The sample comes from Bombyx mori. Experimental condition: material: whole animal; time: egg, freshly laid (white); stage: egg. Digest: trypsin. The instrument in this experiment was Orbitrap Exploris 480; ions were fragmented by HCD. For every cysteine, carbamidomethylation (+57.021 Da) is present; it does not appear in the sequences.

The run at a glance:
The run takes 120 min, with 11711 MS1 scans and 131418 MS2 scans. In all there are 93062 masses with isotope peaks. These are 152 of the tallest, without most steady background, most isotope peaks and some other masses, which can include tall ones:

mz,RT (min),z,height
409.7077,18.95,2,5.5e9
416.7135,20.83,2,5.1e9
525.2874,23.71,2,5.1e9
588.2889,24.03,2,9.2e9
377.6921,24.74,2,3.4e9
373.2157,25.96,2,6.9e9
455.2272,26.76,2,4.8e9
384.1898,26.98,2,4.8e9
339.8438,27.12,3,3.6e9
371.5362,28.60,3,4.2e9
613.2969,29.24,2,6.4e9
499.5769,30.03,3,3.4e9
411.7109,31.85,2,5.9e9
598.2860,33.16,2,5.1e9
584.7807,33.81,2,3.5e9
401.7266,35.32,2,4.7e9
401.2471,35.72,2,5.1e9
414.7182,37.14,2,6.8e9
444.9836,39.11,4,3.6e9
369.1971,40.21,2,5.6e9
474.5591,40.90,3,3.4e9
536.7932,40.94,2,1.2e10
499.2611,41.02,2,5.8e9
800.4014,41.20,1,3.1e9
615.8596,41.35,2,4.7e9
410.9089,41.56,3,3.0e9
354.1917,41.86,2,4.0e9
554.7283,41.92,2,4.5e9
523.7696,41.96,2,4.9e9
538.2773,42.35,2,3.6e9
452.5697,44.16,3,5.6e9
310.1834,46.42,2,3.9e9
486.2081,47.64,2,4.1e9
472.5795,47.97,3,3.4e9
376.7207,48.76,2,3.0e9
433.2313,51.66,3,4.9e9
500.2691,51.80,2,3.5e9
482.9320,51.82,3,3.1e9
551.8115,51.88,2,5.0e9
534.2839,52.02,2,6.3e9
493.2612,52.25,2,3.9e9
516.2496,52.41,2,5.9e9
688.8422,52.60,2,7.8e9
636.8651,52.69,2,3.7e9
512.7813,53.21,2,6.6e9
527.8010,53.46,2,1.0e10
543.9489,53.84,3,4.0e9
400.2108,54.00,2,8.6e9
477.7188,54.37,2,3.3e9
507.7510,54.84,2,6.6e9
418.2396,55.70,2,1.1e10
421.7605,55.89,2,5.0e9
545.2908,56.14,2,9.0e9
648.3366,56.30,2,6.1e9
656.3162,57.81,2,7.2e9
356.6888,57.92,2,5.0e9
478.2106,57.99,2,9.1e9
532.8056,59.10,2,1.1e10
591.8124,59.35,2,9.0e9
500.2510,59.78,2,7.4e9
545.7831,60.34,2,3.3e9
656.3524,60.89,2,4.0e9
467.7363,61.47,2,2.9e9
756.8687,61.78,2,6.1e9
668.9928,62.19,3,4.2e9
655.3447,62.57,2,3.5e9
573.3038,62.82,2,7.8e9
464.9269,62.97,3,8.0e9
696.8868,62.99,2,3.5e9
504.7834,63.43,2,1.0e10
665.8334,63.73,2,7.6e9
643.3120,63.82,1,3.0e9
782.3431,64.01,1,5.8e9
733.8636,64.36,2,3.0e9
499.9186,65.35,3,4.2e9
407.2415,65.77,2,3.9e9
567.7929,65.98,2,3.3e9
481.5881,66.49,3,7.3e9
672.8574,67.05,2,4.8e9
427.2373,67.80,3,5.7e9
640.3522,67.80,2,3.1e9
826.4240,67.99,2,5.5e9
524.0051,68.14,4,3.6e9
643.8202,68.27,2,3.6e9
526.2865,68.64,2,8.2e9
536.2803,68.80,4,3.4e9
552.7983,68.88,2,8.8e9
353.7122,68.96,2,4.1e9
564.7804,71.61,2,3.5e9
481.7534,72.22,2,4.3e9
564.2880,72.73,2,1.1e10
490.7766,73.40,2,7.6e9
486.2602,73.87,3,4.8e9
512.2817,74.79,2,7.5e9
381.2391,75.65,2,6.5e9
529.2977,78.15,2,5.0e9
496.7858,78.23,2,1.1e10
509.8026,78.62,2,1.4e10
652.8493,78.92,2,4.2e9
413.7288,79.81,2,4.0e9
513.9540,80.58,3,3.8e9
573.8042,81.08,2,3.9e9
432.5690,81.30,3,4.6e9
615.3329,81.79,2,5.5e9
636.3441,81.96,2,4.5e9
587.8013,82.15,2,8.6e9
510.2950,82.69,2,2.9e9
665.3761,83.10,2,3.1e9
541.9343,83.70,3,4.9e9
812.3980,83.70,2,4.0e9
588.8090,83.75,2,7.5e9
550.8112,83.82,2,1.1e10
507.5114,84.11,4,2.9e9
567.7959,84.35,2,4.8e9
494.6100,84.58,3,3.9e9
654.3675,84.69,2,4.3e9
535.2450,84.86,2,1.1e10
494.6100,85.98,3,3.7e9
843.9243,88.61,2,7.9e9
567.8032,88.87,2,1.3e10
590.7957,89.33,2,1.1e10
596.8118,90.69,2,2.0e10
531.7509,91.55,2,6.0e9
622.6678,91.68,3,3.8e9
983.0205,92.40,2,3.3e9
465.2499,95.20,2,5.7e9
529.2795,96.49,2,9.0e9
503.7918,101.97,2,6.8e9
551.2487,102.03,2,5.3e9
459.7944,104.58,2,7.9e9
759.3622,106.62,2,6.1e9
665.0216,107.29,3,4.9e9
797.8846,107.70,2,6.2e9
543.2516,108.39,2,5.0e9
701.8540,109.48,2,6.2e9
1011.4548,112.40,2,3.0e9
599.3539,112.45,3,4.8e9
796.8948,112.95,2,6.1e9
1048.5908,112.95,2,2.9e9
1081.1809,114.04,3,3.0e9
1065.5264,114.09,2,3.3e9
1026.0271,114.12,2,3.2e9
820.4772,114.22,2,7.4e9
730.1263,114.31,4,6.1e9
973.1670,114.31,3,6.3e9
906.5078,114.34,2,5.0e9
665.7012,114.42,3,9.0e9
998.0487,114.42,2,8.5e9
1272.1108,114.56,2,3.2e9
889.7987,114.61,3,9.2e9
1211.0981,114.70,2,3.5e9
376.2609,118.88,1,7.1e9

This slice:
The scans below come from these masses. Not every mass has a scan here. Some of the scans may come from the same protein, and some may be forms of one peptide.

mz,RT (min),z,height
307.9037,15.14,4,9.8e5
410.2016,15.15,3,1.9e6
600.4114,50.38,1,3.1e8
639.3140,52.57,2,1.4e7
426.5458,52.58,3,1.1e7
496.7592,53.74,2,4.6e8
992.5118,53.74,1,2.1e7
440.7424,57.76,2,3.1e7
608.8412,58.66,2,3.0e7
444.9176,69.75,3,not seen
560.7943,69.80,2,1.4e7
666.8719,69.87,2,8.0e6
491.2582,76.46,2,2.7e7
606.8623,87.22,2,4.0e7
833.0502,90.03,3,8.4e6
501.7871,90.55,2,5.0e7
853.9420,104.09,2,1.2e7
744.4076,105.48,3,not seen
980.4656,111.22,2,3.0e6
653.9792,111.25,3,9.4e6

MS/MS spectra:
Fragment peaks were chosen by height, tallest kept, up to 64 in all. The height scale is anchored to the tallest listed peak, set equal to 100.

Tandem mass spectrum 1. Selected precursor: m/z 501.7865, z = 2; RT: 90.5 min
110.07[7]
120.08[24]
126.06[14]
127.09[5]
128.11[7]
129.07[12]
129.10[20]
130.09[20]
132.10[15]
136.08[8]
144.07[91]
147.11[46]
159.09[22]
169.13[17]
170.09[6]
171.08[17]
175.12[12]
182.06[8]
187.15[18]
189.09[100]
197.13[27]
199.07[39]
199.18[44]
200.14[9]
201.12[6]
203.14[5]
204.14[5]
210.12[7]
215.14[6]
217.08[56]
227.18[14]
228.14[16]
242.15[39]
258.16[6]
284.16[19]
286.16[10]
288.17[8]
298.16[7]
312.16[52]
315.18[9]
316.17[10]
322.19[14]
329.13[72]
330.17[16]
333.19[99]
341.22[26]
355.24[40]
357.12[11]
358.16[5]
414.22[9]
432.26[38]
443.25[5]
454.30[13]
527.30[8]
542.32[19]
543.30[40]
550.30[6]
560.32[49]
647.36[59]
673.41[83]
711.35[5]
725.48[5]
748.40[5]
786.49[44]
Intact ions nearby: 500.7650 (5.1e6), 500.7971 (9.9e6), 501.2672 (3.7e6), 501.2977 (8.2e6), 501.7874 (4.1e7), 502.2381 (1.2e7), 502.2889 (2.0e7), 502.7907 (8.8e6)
Labelled peaks:
m/z 147.11: y(1) +K
m/z 333.19: y(2) +W
m/z 432.26: y(3) +V
m/z 560.32: y(4) +Q
m/z 673.41: y(5) +I
m/z 786.49: y(6) +L
m/z 217.08: b(2) +DT
m/z 330.17: b(3) +L
m/z 443.25: b(4) +I
m/z 129.10: y(1)-H2O
m/z 130.09: y(1)-NH3
m/z 315.18: y(2)-H2O
m/z 316.17: y(2)-NH3
m/z 542.32: y(4)-H2O
m/z 543.30: y(4)-NH3
m/z 199.07: b(2)-H2O
m/z 312.16: b(3)-H2O
m/z 189.09: a(2)
m/z 187.15: internal-TL-CO
m/z 197.13: internal-TL-H2O
m/z 199.18: internal-LI-CO
m/z 200.14: internal-QV-CO
m/z 215.14: internal-TL
m/z 227.18: internal-LI
m/z 228.14: internal-QV
m/z 242.15: internal-IQ
m/z 258.16: internal-VW-CO
m/z 286.16: internal-VW
m/z 341.22: internal-IQV
m/z 355.24: internal-LIQ
m/z 414.22: internal-QVW
m/z 454.30: internal-LIQV
m/z 527.30: internal-IQVW
m/z 159.09: immonium W
Best hit: DTLIQVWK
Confidence: almost certain, 99%

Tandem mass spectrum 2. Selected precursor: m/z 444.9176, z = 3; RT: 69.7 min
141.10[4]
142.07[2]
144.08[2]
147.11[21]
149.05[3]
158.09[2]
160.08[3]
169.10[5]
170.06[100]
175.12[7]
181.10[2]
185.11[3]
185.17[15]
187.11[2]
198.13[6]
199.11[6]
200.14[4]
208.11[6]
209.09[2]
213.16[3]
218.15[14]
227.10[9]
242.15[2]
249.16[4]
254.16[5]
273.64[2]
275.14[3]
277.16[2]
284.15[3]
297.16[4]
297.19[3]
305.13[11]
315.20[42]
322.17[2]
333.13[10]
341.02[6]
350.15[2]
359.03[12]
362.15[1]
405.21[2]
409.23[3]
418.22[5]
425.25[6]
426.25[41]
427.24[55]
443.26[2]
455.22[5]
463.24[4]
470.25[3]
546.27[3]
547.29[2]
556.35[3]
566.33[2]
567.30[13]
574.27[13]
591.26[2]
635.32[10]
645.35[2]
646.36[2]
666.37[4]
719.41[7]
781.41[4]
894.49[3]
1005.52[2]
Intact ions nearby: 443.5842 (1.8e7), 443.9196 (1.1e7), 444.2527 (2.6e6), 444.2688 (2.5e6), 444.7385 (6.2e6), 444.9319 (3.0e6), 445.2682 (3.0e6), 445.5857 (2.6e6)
Labelled peaks:
m/z 175.12: y(1) +R
m/z 470.25: y(4) +GHT
m/z 567.30: y(5) +P
m/z 284.15: y(5)^2
m/z 666.37: y(6) +V
m/z 781.41: y(7) +D
m/z 894.49: y(8) +I
m/z 213.16: b(2) +VI
m/z 158.09: y(1)-NH3
m/z 1005.52: y(9)-H2O
m/z 185.17: a(2)
Best hit: VIPEIDVPGHTR
Confidence: highly likely, 90%

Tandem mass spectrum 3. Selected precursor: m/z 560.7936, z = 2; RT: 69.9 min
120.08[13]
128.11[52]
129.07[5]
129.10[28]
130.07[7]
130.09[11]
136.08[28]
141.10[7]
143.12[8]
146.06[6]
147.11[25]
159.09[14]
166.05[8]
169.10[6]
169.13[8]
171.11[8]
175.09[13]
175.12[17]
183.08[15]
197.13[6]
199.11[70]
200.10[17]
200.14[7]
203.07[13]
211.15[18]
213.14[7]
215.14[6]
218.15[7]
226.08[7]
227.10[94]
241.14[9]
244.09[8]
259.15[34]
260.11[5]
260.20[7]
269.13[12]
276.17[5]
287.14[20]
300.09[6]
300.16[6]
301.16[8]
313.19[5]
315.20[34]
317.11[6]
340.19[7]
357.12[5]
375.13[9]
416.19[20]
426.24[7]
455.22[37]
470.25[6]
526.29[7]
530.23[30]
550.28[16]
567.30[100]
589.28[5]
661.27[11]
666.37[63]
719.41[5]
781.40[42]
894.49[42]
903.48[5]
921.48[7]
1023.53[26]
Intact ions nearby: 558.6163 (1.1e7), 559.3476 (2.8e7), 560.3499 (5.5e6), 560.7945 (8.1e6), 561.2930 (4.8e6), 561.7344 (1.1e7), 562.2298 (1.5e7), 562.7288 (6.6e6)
Compared with scan 2, this peptide measures about 212.16 Da lighter. Shared peaks include scan 2's y(1), y(4), y(5), y(6), y(7) and y(8).
Labelled peaks:
m/z 175.12: y(1) +R
m/z 276.17: y(2) +T
m/z 470.25: y(4) +GH
m/z 567.30: y(5) +P
m/z 666.37: y(6) +V
m/z 781.40: y(7) +D
m/z 894.49: y(8) +I
m/z 1023.53: y(9) +E
m/z 227.10: b(2) +PE
m/z 455.22: b(4) +ID
m/z 550.28: y(5)-NH3
m/z 199.11: a(2)
m/z 169.13: internal-VP-CO
m/z 197.13: internal-VP
Best hit: PEIDVPGHTR
Confidence: almost certain, 99%

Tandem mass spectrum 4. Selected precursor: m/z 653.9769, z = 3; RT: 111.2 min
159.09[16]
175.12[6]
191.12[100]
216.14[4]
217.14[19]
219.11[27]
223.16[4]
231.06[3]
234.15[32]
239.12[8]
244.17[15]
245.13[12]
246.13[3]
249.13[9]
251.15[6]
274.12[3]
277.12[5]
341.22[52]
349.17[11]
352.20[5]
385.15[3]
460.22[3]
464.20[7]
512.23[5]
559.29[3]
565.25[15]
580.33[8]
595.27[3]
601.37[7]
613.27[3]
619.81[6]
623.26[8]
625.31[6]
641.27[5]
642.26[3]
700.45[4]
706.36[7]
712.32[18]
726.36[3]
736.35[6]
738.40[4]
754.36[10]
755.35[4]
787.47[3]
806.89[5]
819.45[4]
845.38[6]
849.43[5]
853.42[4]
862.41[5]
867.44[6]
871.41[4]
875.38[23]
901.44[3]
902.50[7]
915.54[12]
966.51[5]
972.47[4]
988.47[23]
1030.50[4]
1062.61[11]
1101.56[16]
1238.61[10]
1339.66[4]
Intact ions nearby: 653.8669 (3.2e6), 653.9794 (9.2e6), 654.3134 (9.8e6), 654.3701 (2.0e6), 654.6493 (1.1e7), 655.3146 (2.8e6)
Labelled peaks:
m/z 234.15: y(2) +SK
m/z 349.17: y(3) +D
m/z 464.20: y(4) +D
m/z 565.25: y(5) +T
m/z 712.32: y(6) +F
m/z 875.38: y(7) +Y
m/z 988.47: y(8) +L
m/z 1101.56: y(9) +L
m/z 1238.61: y(10) +H
m/z 619.81: y(10)^2
m/z 1339.66: y(11) +T
m/z 806.89: y(13)^2 +SW
m/z 871.41: y(14)^2 +E
m/z 219.11: b(2) +AF
m/z 972.47: b(8)
m/z 216.14: y(2)-H2O
m/z 274.12: y(5)-H2O^2
m/z 862.41: y(14)-H2O^2
m/z 191.12: a(2)
m/z 223.16: internal-HL-CO
m/z 231.06: internal-DD
m/z 239.12: internal-TH
m/z 249.13: internal-FT
m/z 251.15: internal-HL
m/z 277.12: internal-FE
m/z 352.20: internal-THL
m/z 512.23: internal-SWTH
m/z 159.09: immonium W
Best hit: AFESWTHLLYFTDDSK
Confidence: almost certain, 99%
Probable second peptide in the scan: FPFSQVFLPPK (2+), giving y(2) 244.17, b(2) 245.13, y(3) 341.22, y(5) 601.37, y(6) 700.45, b(6) 706.36, y(8) 915.54, b(8) 966.51, y(9) 1062.61

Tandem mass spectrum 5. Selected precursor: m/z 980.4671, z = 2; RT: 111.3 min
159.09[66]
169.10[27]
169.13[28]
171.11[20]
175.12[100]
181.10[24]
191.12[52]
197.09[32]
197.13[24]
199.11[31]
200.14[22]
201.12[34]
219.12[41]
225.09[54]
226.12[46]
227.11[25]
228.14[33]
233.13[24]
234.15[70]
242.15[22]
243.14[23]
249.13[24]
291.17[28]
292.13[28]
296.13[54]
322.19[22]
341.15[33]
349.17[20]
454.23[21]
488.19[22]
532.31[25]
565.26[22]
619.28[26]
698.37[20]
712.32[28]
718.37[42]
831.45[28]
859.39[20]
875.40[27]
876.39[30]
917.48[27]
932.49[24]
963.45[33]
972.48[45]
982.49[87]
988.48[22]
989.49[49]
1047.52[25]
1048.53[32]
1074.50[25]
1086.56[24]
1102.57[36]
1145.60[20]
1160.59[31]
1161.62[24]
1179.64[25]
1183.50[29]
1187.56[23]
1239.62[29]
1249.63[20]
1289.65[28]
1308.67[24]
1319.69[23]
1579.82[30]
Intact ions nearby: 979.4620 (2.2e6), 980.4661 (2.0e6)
The same neutral mass as scan 4, at another charge and at about the same time. Recurring here: scan 4's b(2), b(8), y(2), y(3), y(5), y(6), y(7) and y(8).
Labelled peaks:
m/z 234.15: y(2) +SK
m/z 349.17: y(3) +D
m/z 565.26: y(5) +TD
m/z 712.32: y(6) +F
m/z 875.40: y(7) +Y
m/z 988.48: y(8) +L
m/z 219.12: b(2) +AF
m/z 859.39: b(7)
m/z 972.48: b(8) +L
m/z 191.12: a(2)
m/z 159.09: immonium W
Best hit: AFESWTHLLYFTDDSK
Confidence: highly likely, 90%

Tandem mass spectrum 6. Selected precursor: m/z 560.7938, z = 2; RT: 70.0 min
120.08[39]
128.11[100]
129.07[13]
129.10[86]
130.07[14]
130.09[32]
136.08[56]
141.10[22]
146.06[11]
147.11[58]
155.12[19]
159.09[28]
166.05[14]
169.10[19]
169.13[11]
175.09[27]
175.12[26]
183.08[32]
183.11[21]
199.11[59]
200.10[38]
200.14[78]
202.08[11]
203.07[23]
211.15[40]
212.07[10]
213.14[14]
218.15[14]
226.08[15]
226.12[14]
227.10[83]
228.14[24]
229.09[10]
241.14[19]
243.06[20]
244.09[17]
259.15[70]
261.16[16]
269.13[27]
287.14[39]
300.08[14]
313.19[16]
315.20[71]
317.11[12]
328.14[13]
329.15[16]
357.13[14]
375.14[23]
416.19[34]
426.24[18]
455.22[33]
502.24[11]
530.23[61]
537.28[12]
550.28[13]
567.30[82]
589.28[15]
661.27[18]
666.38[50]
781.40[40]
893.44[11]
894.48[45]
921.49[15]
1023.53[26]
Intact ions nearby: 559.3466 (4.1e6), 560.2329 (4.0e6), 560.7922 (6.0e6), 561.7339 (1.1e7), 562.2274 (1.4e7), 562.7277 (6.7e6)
Same precursor as scan 3 and at about the same time. The peaks in common include that scan's b(2), b(4), y(1), y(5), y(6), y(7), y(8) and y(9).
Labelled peaks:
m/z 175.12: y(1) +R
m/z 567.30: y(5)
m/z 666.38: y(6) +V
m/z 781.40: y(7) +D
m/z 894.48: y(8) +I
m/z 1023.53: y(9) +E
m/z 227.10: b(2) +PE
m/z 455.22: b(4) +ID
m/z 550.28: y(5)-NH3
m/z 199.11: a(2)
Best hit: PEIDVPGHTR
Confidence: almost certain, 99%

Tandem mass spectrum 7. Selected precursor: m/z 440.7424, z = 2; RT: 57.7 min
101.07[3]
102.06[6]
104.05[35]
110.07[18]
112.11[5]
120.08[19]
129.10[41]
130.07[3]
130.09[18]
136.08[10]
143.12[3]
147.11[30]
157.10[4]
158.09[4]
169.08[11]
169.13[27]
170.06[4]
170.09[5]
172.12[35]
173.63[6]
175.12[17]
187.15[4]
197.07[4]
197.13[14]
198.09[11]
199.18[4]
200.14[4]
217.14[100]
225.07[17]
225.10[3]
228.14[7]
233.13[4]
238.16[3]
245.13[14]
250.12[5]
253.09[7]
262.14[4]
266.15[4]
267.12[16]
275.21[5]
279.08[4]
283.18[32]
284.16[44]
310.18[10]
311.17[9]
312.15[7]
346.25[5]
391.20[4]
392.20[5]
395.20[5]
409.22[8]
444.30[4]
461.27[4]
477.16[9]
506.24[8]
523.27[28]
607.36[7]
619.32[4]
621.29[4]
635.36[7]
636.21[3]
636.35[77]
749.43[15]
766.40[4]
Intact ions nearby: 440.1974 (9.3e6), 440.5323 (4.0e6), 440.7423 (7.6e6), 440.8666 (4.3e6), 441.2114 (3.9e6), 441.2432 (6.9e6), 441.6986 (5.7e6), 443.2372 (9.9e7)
Labelled peaks:
m/z 175.12: y(1) +R
m/z 409.22: y(3) +YA
m/z 523.27: y(4) +N
m/z 636.35: y(5) +I
m/z 749.43: y(6) +I
m/z 245.13: b(2) +MI
m/z 158.09: y(1)-NH3
m/z 392.20: y(3)-NH3
m/z 506.24: y(4)-NH3
m/z 619.32: y(5)-NH3
m/z 217.14: a(2)
m/z 391.20: internal-INY
m/z 104.05: immonium M
m/z 136.08: immonium Y
Best hit: MIINYAR
Confidence: highly likely, 95%

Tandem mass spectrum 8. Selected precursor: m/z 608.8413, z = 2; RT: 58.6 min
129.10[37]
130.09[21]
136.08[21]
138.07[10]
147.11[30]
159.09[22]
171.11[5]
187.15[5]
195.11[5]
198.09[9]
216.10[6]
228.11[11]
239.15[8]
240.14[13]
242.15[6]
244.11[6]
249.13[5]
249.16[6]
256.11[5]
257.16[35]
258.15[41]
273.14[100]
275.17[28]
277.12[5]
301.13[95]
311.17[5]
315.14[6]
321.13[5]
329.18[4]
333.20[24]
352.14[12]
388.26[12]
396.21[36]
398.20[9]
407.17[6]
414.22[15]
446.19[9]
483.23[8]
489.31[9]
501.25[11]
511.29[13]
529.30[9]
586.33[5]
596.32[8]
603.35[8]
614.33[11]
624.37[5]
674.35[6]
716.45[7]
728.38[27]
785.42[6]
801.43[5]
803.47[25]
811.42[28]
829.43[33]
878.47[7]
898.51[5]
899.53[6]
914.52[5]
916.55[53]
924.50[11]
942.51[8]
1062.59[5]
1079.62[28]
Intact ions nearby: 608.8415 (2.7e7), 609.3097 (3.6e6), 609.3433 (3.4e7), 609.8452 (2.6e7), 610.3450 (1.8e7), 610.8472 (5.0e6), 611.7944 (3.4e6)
Labelled peaks:
m/z 147.11: y(1) +K
m/z 275.17: y(2) +Q
m/z 388.26: y(3) +I
m/z 489.31: y(4) +T
m/z 603.35: y(5) +N
m/z 803.47: y(7) +SL
m/z 916.55: y(8) +L
m/z 1079.62: y(9) +Y
m/z 301.13: b(2) +HY
m/z 414.22: b(3) +L
m/z 501.25: b(4) +S
m/z 614.33: b(5) +L
m/z 728.38: b(6) +N
m/z 829.43: b(7) +T
m/z 942.51: b(8) +I
m/z 129.10: y(1)-H2O
m/z 130.09: y(1)-NH3
m/z 257.16: y(2)-H2O
m/z 258.15: y(2)-NH3
m/z 899.53: y(8)-NH3
m/z 1062.59: y(9)-NH3
m/z 396.21: b(3)-H2O
m/z 483.23: b(4)-H2O
m/z 811.42: b(7)-H2O
m/z 924.50: b(8)-H2O
m/z 273.14: a(2)
m/z 801.43: a(7)
m/z 914.52: a(8)
m/z 198.09: internal-NT-H2O
m/z 216.10: internal-NT
m/z 242.15: internal-IQ
m/z 311.17: internal-LNT-H2O
m/z 329.18: internal-LNT
m/z 136.08: immonium Y
Best hit: HYLSLNTIQK
Confidence: almost certain, 99%

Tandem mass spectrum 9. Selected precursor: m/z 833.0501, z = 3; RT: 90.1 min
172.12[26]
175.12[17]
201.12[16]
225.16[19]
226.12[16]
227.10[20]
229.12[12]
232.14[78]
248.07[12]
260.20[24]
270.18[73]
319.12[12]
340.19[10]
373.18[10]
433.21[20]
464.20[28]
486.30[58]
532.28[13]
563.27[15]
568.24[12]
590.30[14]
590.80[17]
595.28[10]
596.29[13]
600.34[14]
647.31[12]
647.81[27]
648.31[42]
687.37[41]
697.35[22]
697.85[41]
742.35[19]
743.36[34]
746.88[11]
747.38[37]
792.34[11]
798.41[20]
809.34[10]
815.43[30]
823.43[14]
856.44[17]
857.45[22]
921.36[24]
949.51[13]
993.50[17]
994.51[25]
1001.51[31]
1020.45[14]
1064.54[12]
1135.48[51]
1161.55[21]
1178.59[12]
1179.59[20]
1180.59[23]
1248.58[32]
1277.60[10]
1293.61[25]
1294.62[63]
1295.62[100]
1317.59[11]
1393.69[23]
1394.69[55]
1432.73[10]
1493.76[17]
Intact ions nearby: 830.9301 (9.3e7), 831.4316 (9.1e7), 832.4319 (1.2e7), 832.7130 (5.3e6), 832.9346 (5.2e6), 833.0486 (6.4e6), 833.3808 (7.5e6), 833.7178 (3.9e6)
Labelled peaks:
m/z 260.20: y(2) +LK
m/z 486.30: y(4) +PE
m/z 600.34: y(5) +N
m/z 687.37: y(6) +S
m/z 815.43: y(7) +Q
m/z 1001.51: y(8) +W
m/z 1161.55: y(9) +C
m/z 464.20: b(3) +YYH
m/z 563.27: b(4) +V
m/z 792.34: b(7) +GGD
m/z 1020.45: b(9) +EV
m/z 1135.48: b(10) +D
m/z 568.24: b(10)^2
m/z 798.41: y(7)-NH3
m/z 1317.59: b(12)-H2O
m/z 1248.58: p^2
m/z 340.19: internal-PEL
Best hit: YYHVGGDEVDLSCWQSNPELK as its M+1 isotope
Confidence: almost certain, 99%

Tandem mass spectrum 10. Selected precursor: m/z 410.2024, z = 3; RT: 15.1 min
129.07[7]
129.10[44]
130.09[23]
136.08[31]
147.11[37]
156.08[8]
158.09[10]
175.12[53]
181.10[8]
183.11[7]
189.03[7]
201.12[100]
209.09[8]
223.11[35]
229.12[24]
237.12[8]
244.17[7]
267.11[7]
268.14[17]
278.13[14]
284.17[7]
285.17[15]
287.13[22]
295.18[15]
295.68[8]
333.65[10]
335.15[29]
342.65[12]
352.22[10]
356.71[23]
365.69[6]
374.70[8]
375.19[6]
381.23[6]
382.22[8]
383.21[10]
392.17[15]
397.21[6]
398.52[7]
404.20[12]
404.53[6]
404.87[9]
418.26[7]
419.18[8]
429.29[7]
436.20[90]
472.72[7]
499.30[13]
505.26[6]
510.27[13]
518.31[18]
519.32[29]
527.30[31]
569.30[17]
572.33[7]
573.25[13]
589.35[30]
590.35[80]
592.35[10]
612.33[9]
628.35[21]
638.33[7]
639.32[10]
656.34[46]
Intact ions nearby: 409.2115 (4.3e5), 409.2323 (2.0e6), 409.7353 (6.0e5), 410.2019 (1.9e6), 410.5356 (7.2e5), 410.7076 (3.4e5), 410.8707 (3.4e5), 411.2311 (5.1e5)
Labelled peaks:
m/z 175.12: y(1) +R
m/z 335.15: y(2) +C
m/z 436.20: y(3) +T
m/z 287.13: y(4)^2 +H
m/z 472.72: y(7)^2 +IEE
m/z 285.17: b(2) +QR
m/z 527.30: b(4) +IE
m/z 656.34: b(5) +E
m/z 397.21: b(6)^2 +H
m/z 158.09: y(1)-NH3
m/z 419.18: y(3)-NH3
m/z 278.13: y(4)-H2O^2
m/z 342.65: y(5)-H2O^2
m/z 268.14: b(2)-NH3
m/z 381.23: b(3)-NH3
m/z 510.27: b(4)-NH3
m/z 638.33: b(5)-H2O
m/z 639.32: b(5)-NH3
m/z 499.30: a(4)
m/z 628.35: a(5)
m/z 404.20: p-H2O^3
m/z 404.53: p-NH3^3
m/z 404.87: p-NH3^3 M+1
Best hit: QRIEEHTCR
Confidence: almost certain, 99%

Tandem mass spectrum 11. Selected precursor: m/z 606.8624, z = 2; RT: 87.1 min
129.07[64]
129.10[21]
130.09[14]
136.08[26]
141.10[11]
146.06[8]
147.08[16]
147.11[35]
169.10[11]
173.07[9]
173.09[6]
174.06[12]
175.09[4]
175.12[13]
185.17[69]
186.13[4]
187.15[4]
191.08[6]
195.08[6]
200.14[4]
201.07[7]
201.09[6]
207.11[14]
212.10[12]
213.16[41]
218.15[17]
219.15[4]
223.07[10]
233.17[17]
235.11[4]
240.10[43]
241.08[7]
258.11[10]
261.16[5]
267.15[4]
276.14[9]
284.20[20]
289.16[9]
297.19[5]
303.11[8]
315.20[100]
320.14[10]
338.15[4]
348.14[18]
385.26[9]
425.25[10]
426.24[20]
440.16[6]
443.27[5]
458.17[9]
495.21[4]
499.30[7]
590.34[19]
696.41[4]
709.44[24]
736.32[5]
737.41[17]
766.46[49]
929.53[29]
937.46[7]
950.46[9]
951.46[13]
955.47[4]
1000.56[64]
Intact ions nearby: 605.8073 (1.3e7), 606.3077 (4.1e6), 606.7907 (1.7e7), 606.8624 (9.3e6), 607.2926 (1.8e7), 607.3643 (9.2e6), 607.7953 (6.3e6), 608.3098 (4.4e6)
Labelled peaks:
m/z 175.12: y(1) +R
m/z 385.26: y(3) +PI
m/z 499.30: y(4) +N
m/z 709.44: y(6) +PL
m/z 766.46: y(7) +G
m/z 929.53: y(8) +Y
m/z 1000.56: y(9) +A
m/z 213.16: b(2) +VI
m/z 284.20: b(3) +A
m/z 696.41: b(7)-H2O
m/z 185.17: a(2)
m/z 136.08: immonium Y
Best hit: VIAYGPLNPIR
Confidence: almost certain, 99%

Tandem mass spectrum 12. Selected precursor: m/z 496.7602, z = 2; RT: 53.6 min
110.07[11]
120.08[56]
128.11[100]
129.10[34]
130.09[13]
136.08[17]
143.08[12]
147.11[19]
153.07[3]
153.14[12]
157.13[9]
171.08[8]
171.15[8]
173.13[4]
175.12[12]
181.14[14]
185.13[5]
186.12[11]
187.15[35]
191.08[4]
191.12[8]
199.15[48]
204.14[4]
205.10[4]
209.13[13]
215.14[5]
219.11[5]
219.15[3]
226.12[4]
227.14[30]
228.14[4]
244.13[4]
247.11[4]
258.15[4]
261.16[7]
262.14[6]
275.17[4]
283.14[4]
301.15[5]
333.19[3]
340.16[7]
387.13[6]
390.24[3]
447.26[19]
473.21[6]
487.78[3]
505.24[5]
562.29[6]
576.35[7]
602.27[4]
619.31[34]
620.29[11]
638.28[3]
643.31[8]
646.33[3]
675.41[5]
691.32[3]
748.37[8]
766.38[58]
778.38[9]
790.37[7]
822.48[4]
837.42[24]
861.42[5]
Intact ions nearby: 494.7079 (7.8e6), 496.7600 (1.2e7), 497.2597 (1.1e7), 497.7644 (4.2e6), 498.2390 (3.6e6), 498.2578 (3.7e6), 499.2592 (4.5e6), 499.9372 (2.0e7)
Labelled peaks:
m/z 147.11: y(1) +K
m/z 261.16: y(2) +N
m/z 778.38: y(7)
m/z 215.14: b(2) +TL
m/z 129.10: y(1)-H2O
m/z 130.09: y(1)-NH3
m/z 244.13: y(2)-NH3
m/z 646.33: y(6)-NH3
m/z 187.15: a(2)
Best hit: TLDAMSINK
Confidence: highly likely, 90%

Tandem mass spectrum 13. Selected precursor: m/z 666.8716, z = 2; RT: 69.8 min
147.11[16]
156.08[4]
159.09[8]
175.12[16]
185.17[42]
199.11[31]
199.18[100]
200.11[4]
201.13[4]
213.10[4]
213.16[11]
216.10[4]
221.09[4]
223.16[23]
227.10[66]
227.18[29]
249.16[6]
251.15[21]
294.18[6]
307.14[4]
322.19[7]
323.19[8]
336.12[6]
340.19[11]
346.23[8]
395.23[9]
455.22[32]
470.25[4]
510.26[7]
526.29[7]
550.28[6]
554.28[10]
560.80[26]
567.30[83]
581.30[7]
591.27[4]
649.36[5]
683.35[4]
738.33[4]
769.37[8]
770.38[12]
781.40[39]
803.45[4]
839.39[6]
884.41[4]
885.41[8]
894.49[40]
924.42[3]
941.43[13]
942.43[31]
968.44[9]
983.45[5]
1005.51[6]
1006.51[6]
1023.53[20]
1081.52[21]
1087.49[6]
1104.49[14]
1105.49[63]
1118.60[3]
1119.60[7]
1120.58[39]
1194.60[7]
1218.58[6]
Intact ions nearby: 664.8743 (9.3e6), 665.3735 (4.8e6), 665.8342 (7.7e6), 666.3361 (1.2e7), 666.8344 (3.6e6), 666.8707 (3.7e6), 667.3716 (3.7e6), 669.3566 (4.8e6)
Same neutral mass as scan 2, in a different charge state and at about the same time. Recurring here: scan 2's b(2), y(1), y(4), y(5), y(7) and y(8).
Labelled peaks:
m/z 175.12: y(1) +R
m/z 470.25: y(4) +GHT
m/z 567.30: y(5) +P
m/z 781.40: y(7) +DV
m/z 894.49: y(8) +I
m/z 1023.53: y(9) +E
m/z 1120.58: y(10) +P
m/z 560.80: y(10)^2
m/z 213.16: b(2) +VI
m/z 550.28: y(5)-NH3
m/z 1005.51: y(9)-H2O
m/z 649.36: b(6)-H2O
m/z 185.17: a(2)
m/z 340.19: internal-IPE
m/z 455.22: internal-PEID
m/z 554.28: internal-PEIDV
m/z 1006.51: y(9)-H2O M+1
Best hit: VIPEIDVPGHTR
Confidence: almost certain, 99%
Probable second peptide in the scan: IIYGDSTADTFK (2+), giving y(1) 147.11, b(2) 227.18, y(2) 294.18, y(3) 395.23, y(4) 510.26, y(5) 581.30, y(7) 769.37, y(8) 884.41, y(9) 941.43, y(10) 1104.49

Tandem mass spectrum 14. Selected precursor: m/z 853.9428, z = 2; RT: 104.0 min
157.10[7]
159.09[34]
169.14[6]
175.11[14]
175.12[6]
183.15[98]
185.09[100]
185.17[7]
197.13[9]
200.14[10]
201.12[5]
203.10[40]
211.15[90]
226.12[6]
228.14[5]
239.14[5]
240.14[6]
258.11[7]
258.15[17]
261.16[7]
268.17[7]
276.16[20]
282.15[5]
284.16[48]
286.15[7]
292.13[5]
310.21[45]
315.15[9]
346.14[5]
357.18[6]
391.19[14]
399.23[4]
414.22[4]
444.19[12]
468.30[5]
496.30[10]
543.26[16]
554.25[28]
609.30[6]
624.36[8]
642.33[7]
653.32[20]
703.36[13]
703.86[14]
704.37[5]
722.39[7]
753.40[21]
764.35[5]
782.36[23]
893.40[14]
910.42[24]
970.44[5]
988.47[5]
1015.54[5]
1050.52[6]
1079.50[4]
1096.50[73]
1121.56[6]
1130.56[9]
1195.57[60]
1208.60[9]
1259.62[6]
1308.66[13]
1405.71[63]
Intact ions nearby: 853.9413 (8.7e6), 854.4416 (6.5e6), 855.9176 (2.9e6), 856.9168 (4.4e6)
Labelled peaks:
m/z 276.16: y(2) +EK
m/z 391.19: y(3) +D
m/z 554.25: y(4) +Y
m/z 653.32: y(5) +V
m/z 782.36: y(6) +E
m/z 910.42: y(7) +Q
m/z 1096.50: y(8) +W
m/z 1195.57: y(9) +V
m/z 1308.66: y(10) +I
m/z 1405.71: y(11) +P
m/z 703.36: y(11)^2
m/z 203.10: b(2) +TT
m/z 258.15: y(2)-H2O
m/z 764.35: y(6)-H2O
m/z 893.40: y(7)-NH3
m/z 185.09: b(2)-H2O
m/z 284.16: b(3)-H2O
m/z 175.11: a(2)
m/z 169.14: internal-VP-CO
m/z 183.15: internal-PI-CO
m/z 197.13: internal-VP
m/z 201.12: internal-TV
m/z 211.15: internal-PI
m/z 258.11: internal-QE
m/z 286.15: internal-VW
m/z 310.21: internal-VPI
m/z 315.15: internal-WQ
m/z 357.18: internal-QEV
m/z 414.22: internal-VWQ
m/z 444.19: internal-WQE
m/z 496.30: internal-PIVW
m/z 543.26: internal-VWQE
m/z 753.40: internal-PIVWQE
m/z 159.09: immonium W
m/z 703.86: y(11)^2 M+1
Best hit: TTVPIVWQEVYDEK
Confidence: almost certain, 99%

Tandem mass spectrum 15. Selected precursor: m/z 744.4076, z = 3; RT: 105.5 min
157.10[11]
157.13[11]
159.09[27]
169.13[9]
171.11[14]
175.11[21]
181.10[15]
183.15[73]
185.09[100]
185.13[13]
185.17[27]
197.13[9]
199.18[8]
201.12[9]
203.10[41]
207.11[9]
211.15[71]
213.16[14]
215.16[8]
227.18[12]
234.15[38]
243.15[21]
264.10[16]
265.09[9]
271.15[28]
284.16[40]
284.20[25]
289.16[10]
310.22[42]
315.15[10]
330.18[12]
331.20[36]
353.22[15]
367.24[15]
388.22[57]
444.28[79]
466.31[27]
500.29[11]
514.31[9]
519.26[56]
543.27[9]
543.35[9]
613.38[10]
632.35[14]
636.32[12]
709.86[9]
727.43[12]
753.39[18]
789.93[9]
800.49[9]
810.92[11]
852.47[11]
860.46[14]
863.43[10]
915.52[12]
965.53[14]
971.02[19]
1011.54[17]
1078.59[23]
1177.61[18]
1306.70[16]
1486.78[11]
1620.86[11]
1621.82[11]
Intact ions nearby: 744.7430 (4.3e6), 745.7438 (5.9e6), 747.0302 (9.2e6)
Compared with scan 14, this peptide measures about 524.33 Da heavier. Shared peaks include that scan's b(2). Shifted by that mass, divided by the ion's charge: that scan's y(2) to 800.49 (y(7) here), y(3) to 915.52 (y(8) here), y(4) to 1078.59 (y(9) here), y(6) to 1306.70 (y(11) here), y(11)^2 to 965.53 (y(16)^2 here).
Labelled peaks:
m/z 234.15: y(2) +SK
m/z 444.28: y(4) +PI
m/z 543.35: y(5) +V
m/z 800.49: y(7) +EK
m/z 915.52: y(8) +D
m/z 1078.59: y(9) +Y
m/z 1306.70: y(11) +EV
m/z 810.92: y(13)^2 +WQ
m/z 860.46: y(14)^2 +V
m/z 965.53: y(16)^2 +PI
m/z 203.10: b(2) +TT
m/z 185.09: b(2)-H2O
m/z 284.16: b(3)-H2O
m/z 310.22: internal-VPI
m/z 753.39: internal-PIVWQE
m/z 159.09: immonium W
Best hit: TTVPIVWQEVYDEKVPISK
Confidence: almost certain, 99%

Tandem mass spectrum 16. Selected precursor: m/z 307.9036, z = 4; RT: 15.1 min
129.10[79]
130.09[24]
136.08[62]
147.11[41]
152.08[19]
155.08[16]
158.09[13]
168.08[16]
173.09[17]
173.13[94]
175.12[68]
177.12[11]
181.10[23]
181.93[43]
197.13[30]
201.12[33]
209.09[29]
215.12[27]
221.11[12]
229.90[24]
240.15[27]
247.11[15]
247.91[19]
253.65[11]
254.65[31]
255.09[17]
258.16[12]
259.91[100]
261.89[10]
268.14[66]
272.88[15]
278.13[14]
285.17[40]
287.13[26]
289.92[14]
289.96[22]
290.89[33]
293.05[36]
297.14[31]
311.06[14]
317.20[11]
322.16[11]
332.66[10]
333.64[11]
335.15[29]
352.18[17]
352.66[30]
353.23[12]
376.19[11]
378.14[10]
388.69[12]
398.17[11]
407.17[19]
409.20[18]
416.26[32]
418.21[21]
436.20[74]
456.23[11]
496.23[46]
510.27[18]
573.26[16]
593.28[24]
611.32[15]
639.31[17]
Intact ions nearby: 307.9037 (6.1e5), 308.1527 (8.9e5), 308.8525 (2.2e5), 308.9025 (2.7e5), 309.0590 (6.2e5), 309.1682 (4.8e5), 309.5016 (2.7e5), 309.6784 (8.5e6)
The same neutral mass as scan 10, at another charge and at about the same time. The peaks in common include scan 10's b(2), y(1), y(2), y(3) and y(4)^2.
Labelled peaks:
m/z 175.12: y(1) +R
m/z 335.15: y(2) +C
m/z 168.08: y(2)^2
m/z 436.20: y(3) +T
m/z 573.26: y(4) +H
m/z 287.13: y(4)^2
m/z 285.17: b(2) +QR
m/z 158.09: y(1)-NH3
m/z 278.13: y(4)-H2O^2
m/z 407.17: y(6)-H2O^2
m/z 268.14: b(2)-NH3
m/z 510.27: b(4)-NH3
m/z 639.31: b(5)-NH3
Best hit: QRIEEHTCR
Confidence: almost certain, 99%

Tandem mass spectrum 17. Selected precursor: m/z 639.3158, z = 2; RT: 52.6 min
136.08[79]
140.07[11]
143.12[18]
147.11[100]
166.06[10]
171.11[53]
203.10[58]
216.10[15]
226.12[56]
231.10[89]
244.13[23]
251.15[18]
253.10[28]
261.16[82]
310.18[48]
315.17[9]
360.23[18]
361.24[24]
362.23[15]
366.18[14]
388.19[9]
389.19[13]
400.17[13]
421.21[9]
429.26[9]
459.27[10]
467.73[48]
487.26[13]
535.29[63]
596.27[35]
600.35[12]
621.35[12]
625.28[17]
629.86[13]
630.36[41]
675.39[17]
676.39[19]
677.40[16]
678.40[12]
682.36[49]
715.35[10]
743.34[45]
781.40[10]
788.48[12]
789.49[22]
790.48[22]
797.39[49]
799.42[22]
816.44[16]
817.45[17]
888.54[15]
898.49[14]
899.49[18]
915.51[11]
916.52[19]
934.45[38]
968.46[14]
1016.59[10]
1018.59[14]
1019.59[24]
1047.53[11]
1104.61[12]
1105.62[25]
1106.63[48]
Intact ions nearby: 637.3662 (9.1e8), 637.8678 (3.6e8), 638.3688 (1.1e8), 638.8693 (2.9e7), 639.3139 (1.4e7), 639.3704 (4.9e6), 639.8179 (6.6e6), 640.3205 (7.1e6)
Labelled peaks:
m/z 147.11: y(1) +K
m/z 310.18: y(2) +Y
m/z 535.29: y(4) +PQ
m/z 682.36: y(5) +F
m/z 797.39: y(6) +D
m/z 934.45: y(7) +H
m/z 467.73: y(7)^2
m/z 1047.53: y(8) +I
m/z 231.10: b(2) +TE
m/z 596.27: b(5) +IHD
m/z 743.34: b(6) +F
m/z 968.46: b(8) +PQ
m/z 421.21: y(3)-NH3
m/z 203.10: a(2)
m/z 715.35: a(6)
m/z 226.12: internal-PQ
m/z 251.15: internal-IH
m/z 253.10: internal-HD
m/z 366.18: internal-IHD
m/z 400.17: internal-HDF
m/z 136.08: immonium Y
Best hit: TEIHDFPQYK
Confidence: almost certain, 99%

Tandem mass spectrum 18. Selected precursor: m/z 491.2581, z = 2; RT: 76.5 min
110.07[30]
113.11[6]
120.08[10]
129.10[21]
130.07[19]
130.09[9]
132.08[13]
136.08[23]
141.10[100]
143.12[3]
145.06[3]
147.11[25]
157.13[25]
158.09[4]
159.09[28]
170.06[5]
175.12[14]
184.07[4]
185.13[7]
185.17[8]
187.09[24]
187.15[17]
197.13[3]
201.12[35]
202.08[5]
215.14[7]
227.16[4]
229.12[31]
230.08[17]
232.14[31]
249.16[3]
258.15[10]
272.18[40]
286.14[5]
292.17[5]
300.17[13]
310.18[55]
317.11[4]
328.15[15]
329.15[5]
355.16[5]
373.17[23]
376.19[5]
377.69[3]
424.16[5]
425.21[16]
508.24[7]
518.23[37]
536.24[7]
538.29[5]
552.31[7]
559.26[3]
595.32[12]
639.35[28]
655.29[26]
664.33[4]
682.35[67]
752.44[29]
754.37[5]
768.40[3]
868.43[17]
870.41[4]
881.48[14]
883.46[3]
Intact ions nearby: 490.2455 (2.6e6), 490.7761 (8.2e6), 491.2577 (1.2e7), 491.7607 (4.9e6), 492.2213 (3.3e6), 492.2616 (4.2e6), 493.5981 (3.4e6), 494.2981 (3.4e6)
Labelled peaks:
m/z 147.11: y(1) +K
m/z 310.18: y(2) +Y
m/z 425.21: y(3) +D
m/z 538.29: y(4) +L
m/z 595.32: y(5) +G
m/z 682.35: y(6) +S
m/z 868.43: y(7) +W
m/z 300.17: b(2) +LW
m/z 129.10: y(1)-H2O
m/z 130.09: y(1)-NH3
m/z 292.17: y(2)-H2O
m/z 664.33: y(6)-H2O
m/z 272.18: a(2)
m/z 258.15: internal-SGL
m/z 286.14: internal-GLD
m/z 373.17: internal-SGLD
m/z 136.08: immonium Y
m/z 159.09: immonium W
Best hit: LWSGLDYK
Confidence: almost certain, 99%

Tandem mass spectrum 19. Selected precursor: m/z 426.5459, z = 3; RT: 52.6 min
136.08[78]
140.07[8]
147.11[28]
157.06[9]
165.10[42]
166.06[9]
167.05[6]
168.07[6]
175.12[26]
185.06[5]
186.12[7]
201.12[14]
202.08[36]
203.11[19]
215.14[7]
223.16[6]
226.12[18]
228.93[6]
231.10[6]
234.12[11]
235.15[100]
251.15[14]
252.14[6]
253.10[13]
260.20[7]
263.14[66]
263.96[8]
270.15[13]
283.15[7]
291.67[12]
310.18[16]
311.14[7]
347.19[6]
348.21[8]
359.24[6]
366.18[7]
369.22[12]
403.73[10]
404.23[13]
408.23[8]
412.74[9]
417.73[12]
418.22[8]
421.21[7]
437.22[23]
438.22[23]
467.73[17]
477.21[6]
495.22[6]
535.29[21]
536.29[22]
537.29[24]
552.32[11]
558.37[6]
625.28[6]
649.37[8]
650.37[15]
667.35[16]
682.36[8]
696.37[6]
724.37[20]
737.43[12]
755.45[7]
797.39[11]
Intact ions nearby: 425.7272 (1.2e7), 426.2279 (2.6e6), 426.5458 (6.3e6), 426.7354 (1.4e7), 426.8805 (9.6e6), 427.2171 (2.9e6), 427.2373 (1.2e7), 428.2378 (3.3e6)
The same neutral mass as scan 17, in a different charge state and at about the same time. The peaks in common include scan 17's b(2), y(1), y(2), y(4), y(5), y(6) and y(7)^2.
Labelled peaks:
m/z 147.11: y(1) +K
m/z 310.18: y(2) +Y
m/z 535.29: y(4) +PQ
m/z 682.36: y(5) +F
m/z 797.39: y(6) +D
m/z 467.73: y(7)^2 +H
m/z 231.10: b(2) +TE
m/z 203.11: a(2)
m/z 366.18: internal-IHD
m/z 495.22: internal-EIHD
m/z 136.08: immonium Y
Best hit: TEIHDFPQYK
Confidence: almost certain, 99%

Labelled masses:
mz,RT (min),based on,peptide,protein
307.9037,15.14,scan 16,QRIEEHTCR,Beta-hexosaminidase (A0A8R2AJL6)
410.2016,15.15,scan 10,QRIEEHTCR,Beta-hexosaminidase (A0A8R2AJL6)
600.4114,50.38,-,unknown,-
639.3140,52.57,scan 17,TEIHDFPQYK,Beta-hexosaminidase (A0A8R2AJL6)
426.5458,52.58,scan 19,TEIHDFPQYK,Beta-hexosaminidase (A0A8R2AJL6)
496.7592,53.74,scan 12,TLDAMSINK,Beta-hexosaminidase (A0A8R2AJL6)
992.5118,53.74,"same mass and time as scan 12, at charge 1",TLDAMSINK,Beta-hexosaminidase (A0A8R2AJL6)
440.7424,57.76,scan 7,MIINYAR,Beta-hexosaminidase (A0A8R2AJL6)
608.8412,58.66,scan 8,HYLSLNTIQK,Beta-hexosaminidase (A0A8R2AJL6)
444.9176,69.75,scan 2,VIPEIDVPGHTR,Beta-hexosaminidase (A0A8R2AJL6)
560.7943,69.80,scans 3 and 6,PEIDVPGHTR,Beta-hexosaminidase (A0A8R2AJL6)
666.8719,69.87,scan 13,VIPEIDVPGHTR,Beta-hexosaminidase (A0A8R2AJL6)
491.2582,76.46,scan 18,LWSGLDYK,Beta-hexosaminidase (A0A8R2AJL6)
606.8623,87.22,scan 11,VIAYGPLNPIR,Beta-hexosaminidase (A0A8R2AJL6)
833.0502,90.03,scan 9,YYHVGGDEVDLSCWQSNPELK as its M+1 isotope,Beta-hexosaminidase (A0A8R2AJL6)
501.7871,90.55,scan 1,DTLIQVWK,Beta-hexosaminidase (A0A8R2AJL6)
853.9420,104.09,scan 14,TTVPIVWQEVYDEK,Beta-hexosaminidase (A0A8R2AJL6)
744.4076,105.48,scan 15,TTVPIVWQEVYDEKVPISK,Beta-hexosaminidase (A0A8R2AJL6)
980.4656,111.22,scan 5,AFESWTHLLYFTDDSK,Beta-hexosaminidase (A0A8R2AJL6)
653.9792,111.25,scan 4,AFESWTHLLYFTDDSK,Beta-hexosaminidase (A0A8R2AJL6)

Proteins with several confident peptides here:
- Scans 1, 2, 3, 4, 5, 6, 7, 8, 9, 10, 11, 12, 13, 14, 15, 16, 17, 18 and 19: 14 peptides of Beta-hexosaminidase (A0A8R2AJL6). These scans cover residues 172-187, 194-203, 214-232, 275-281, 287-298, 317-327, 349-369, 397-423, 511-518 and 531-539 of its 559 residues.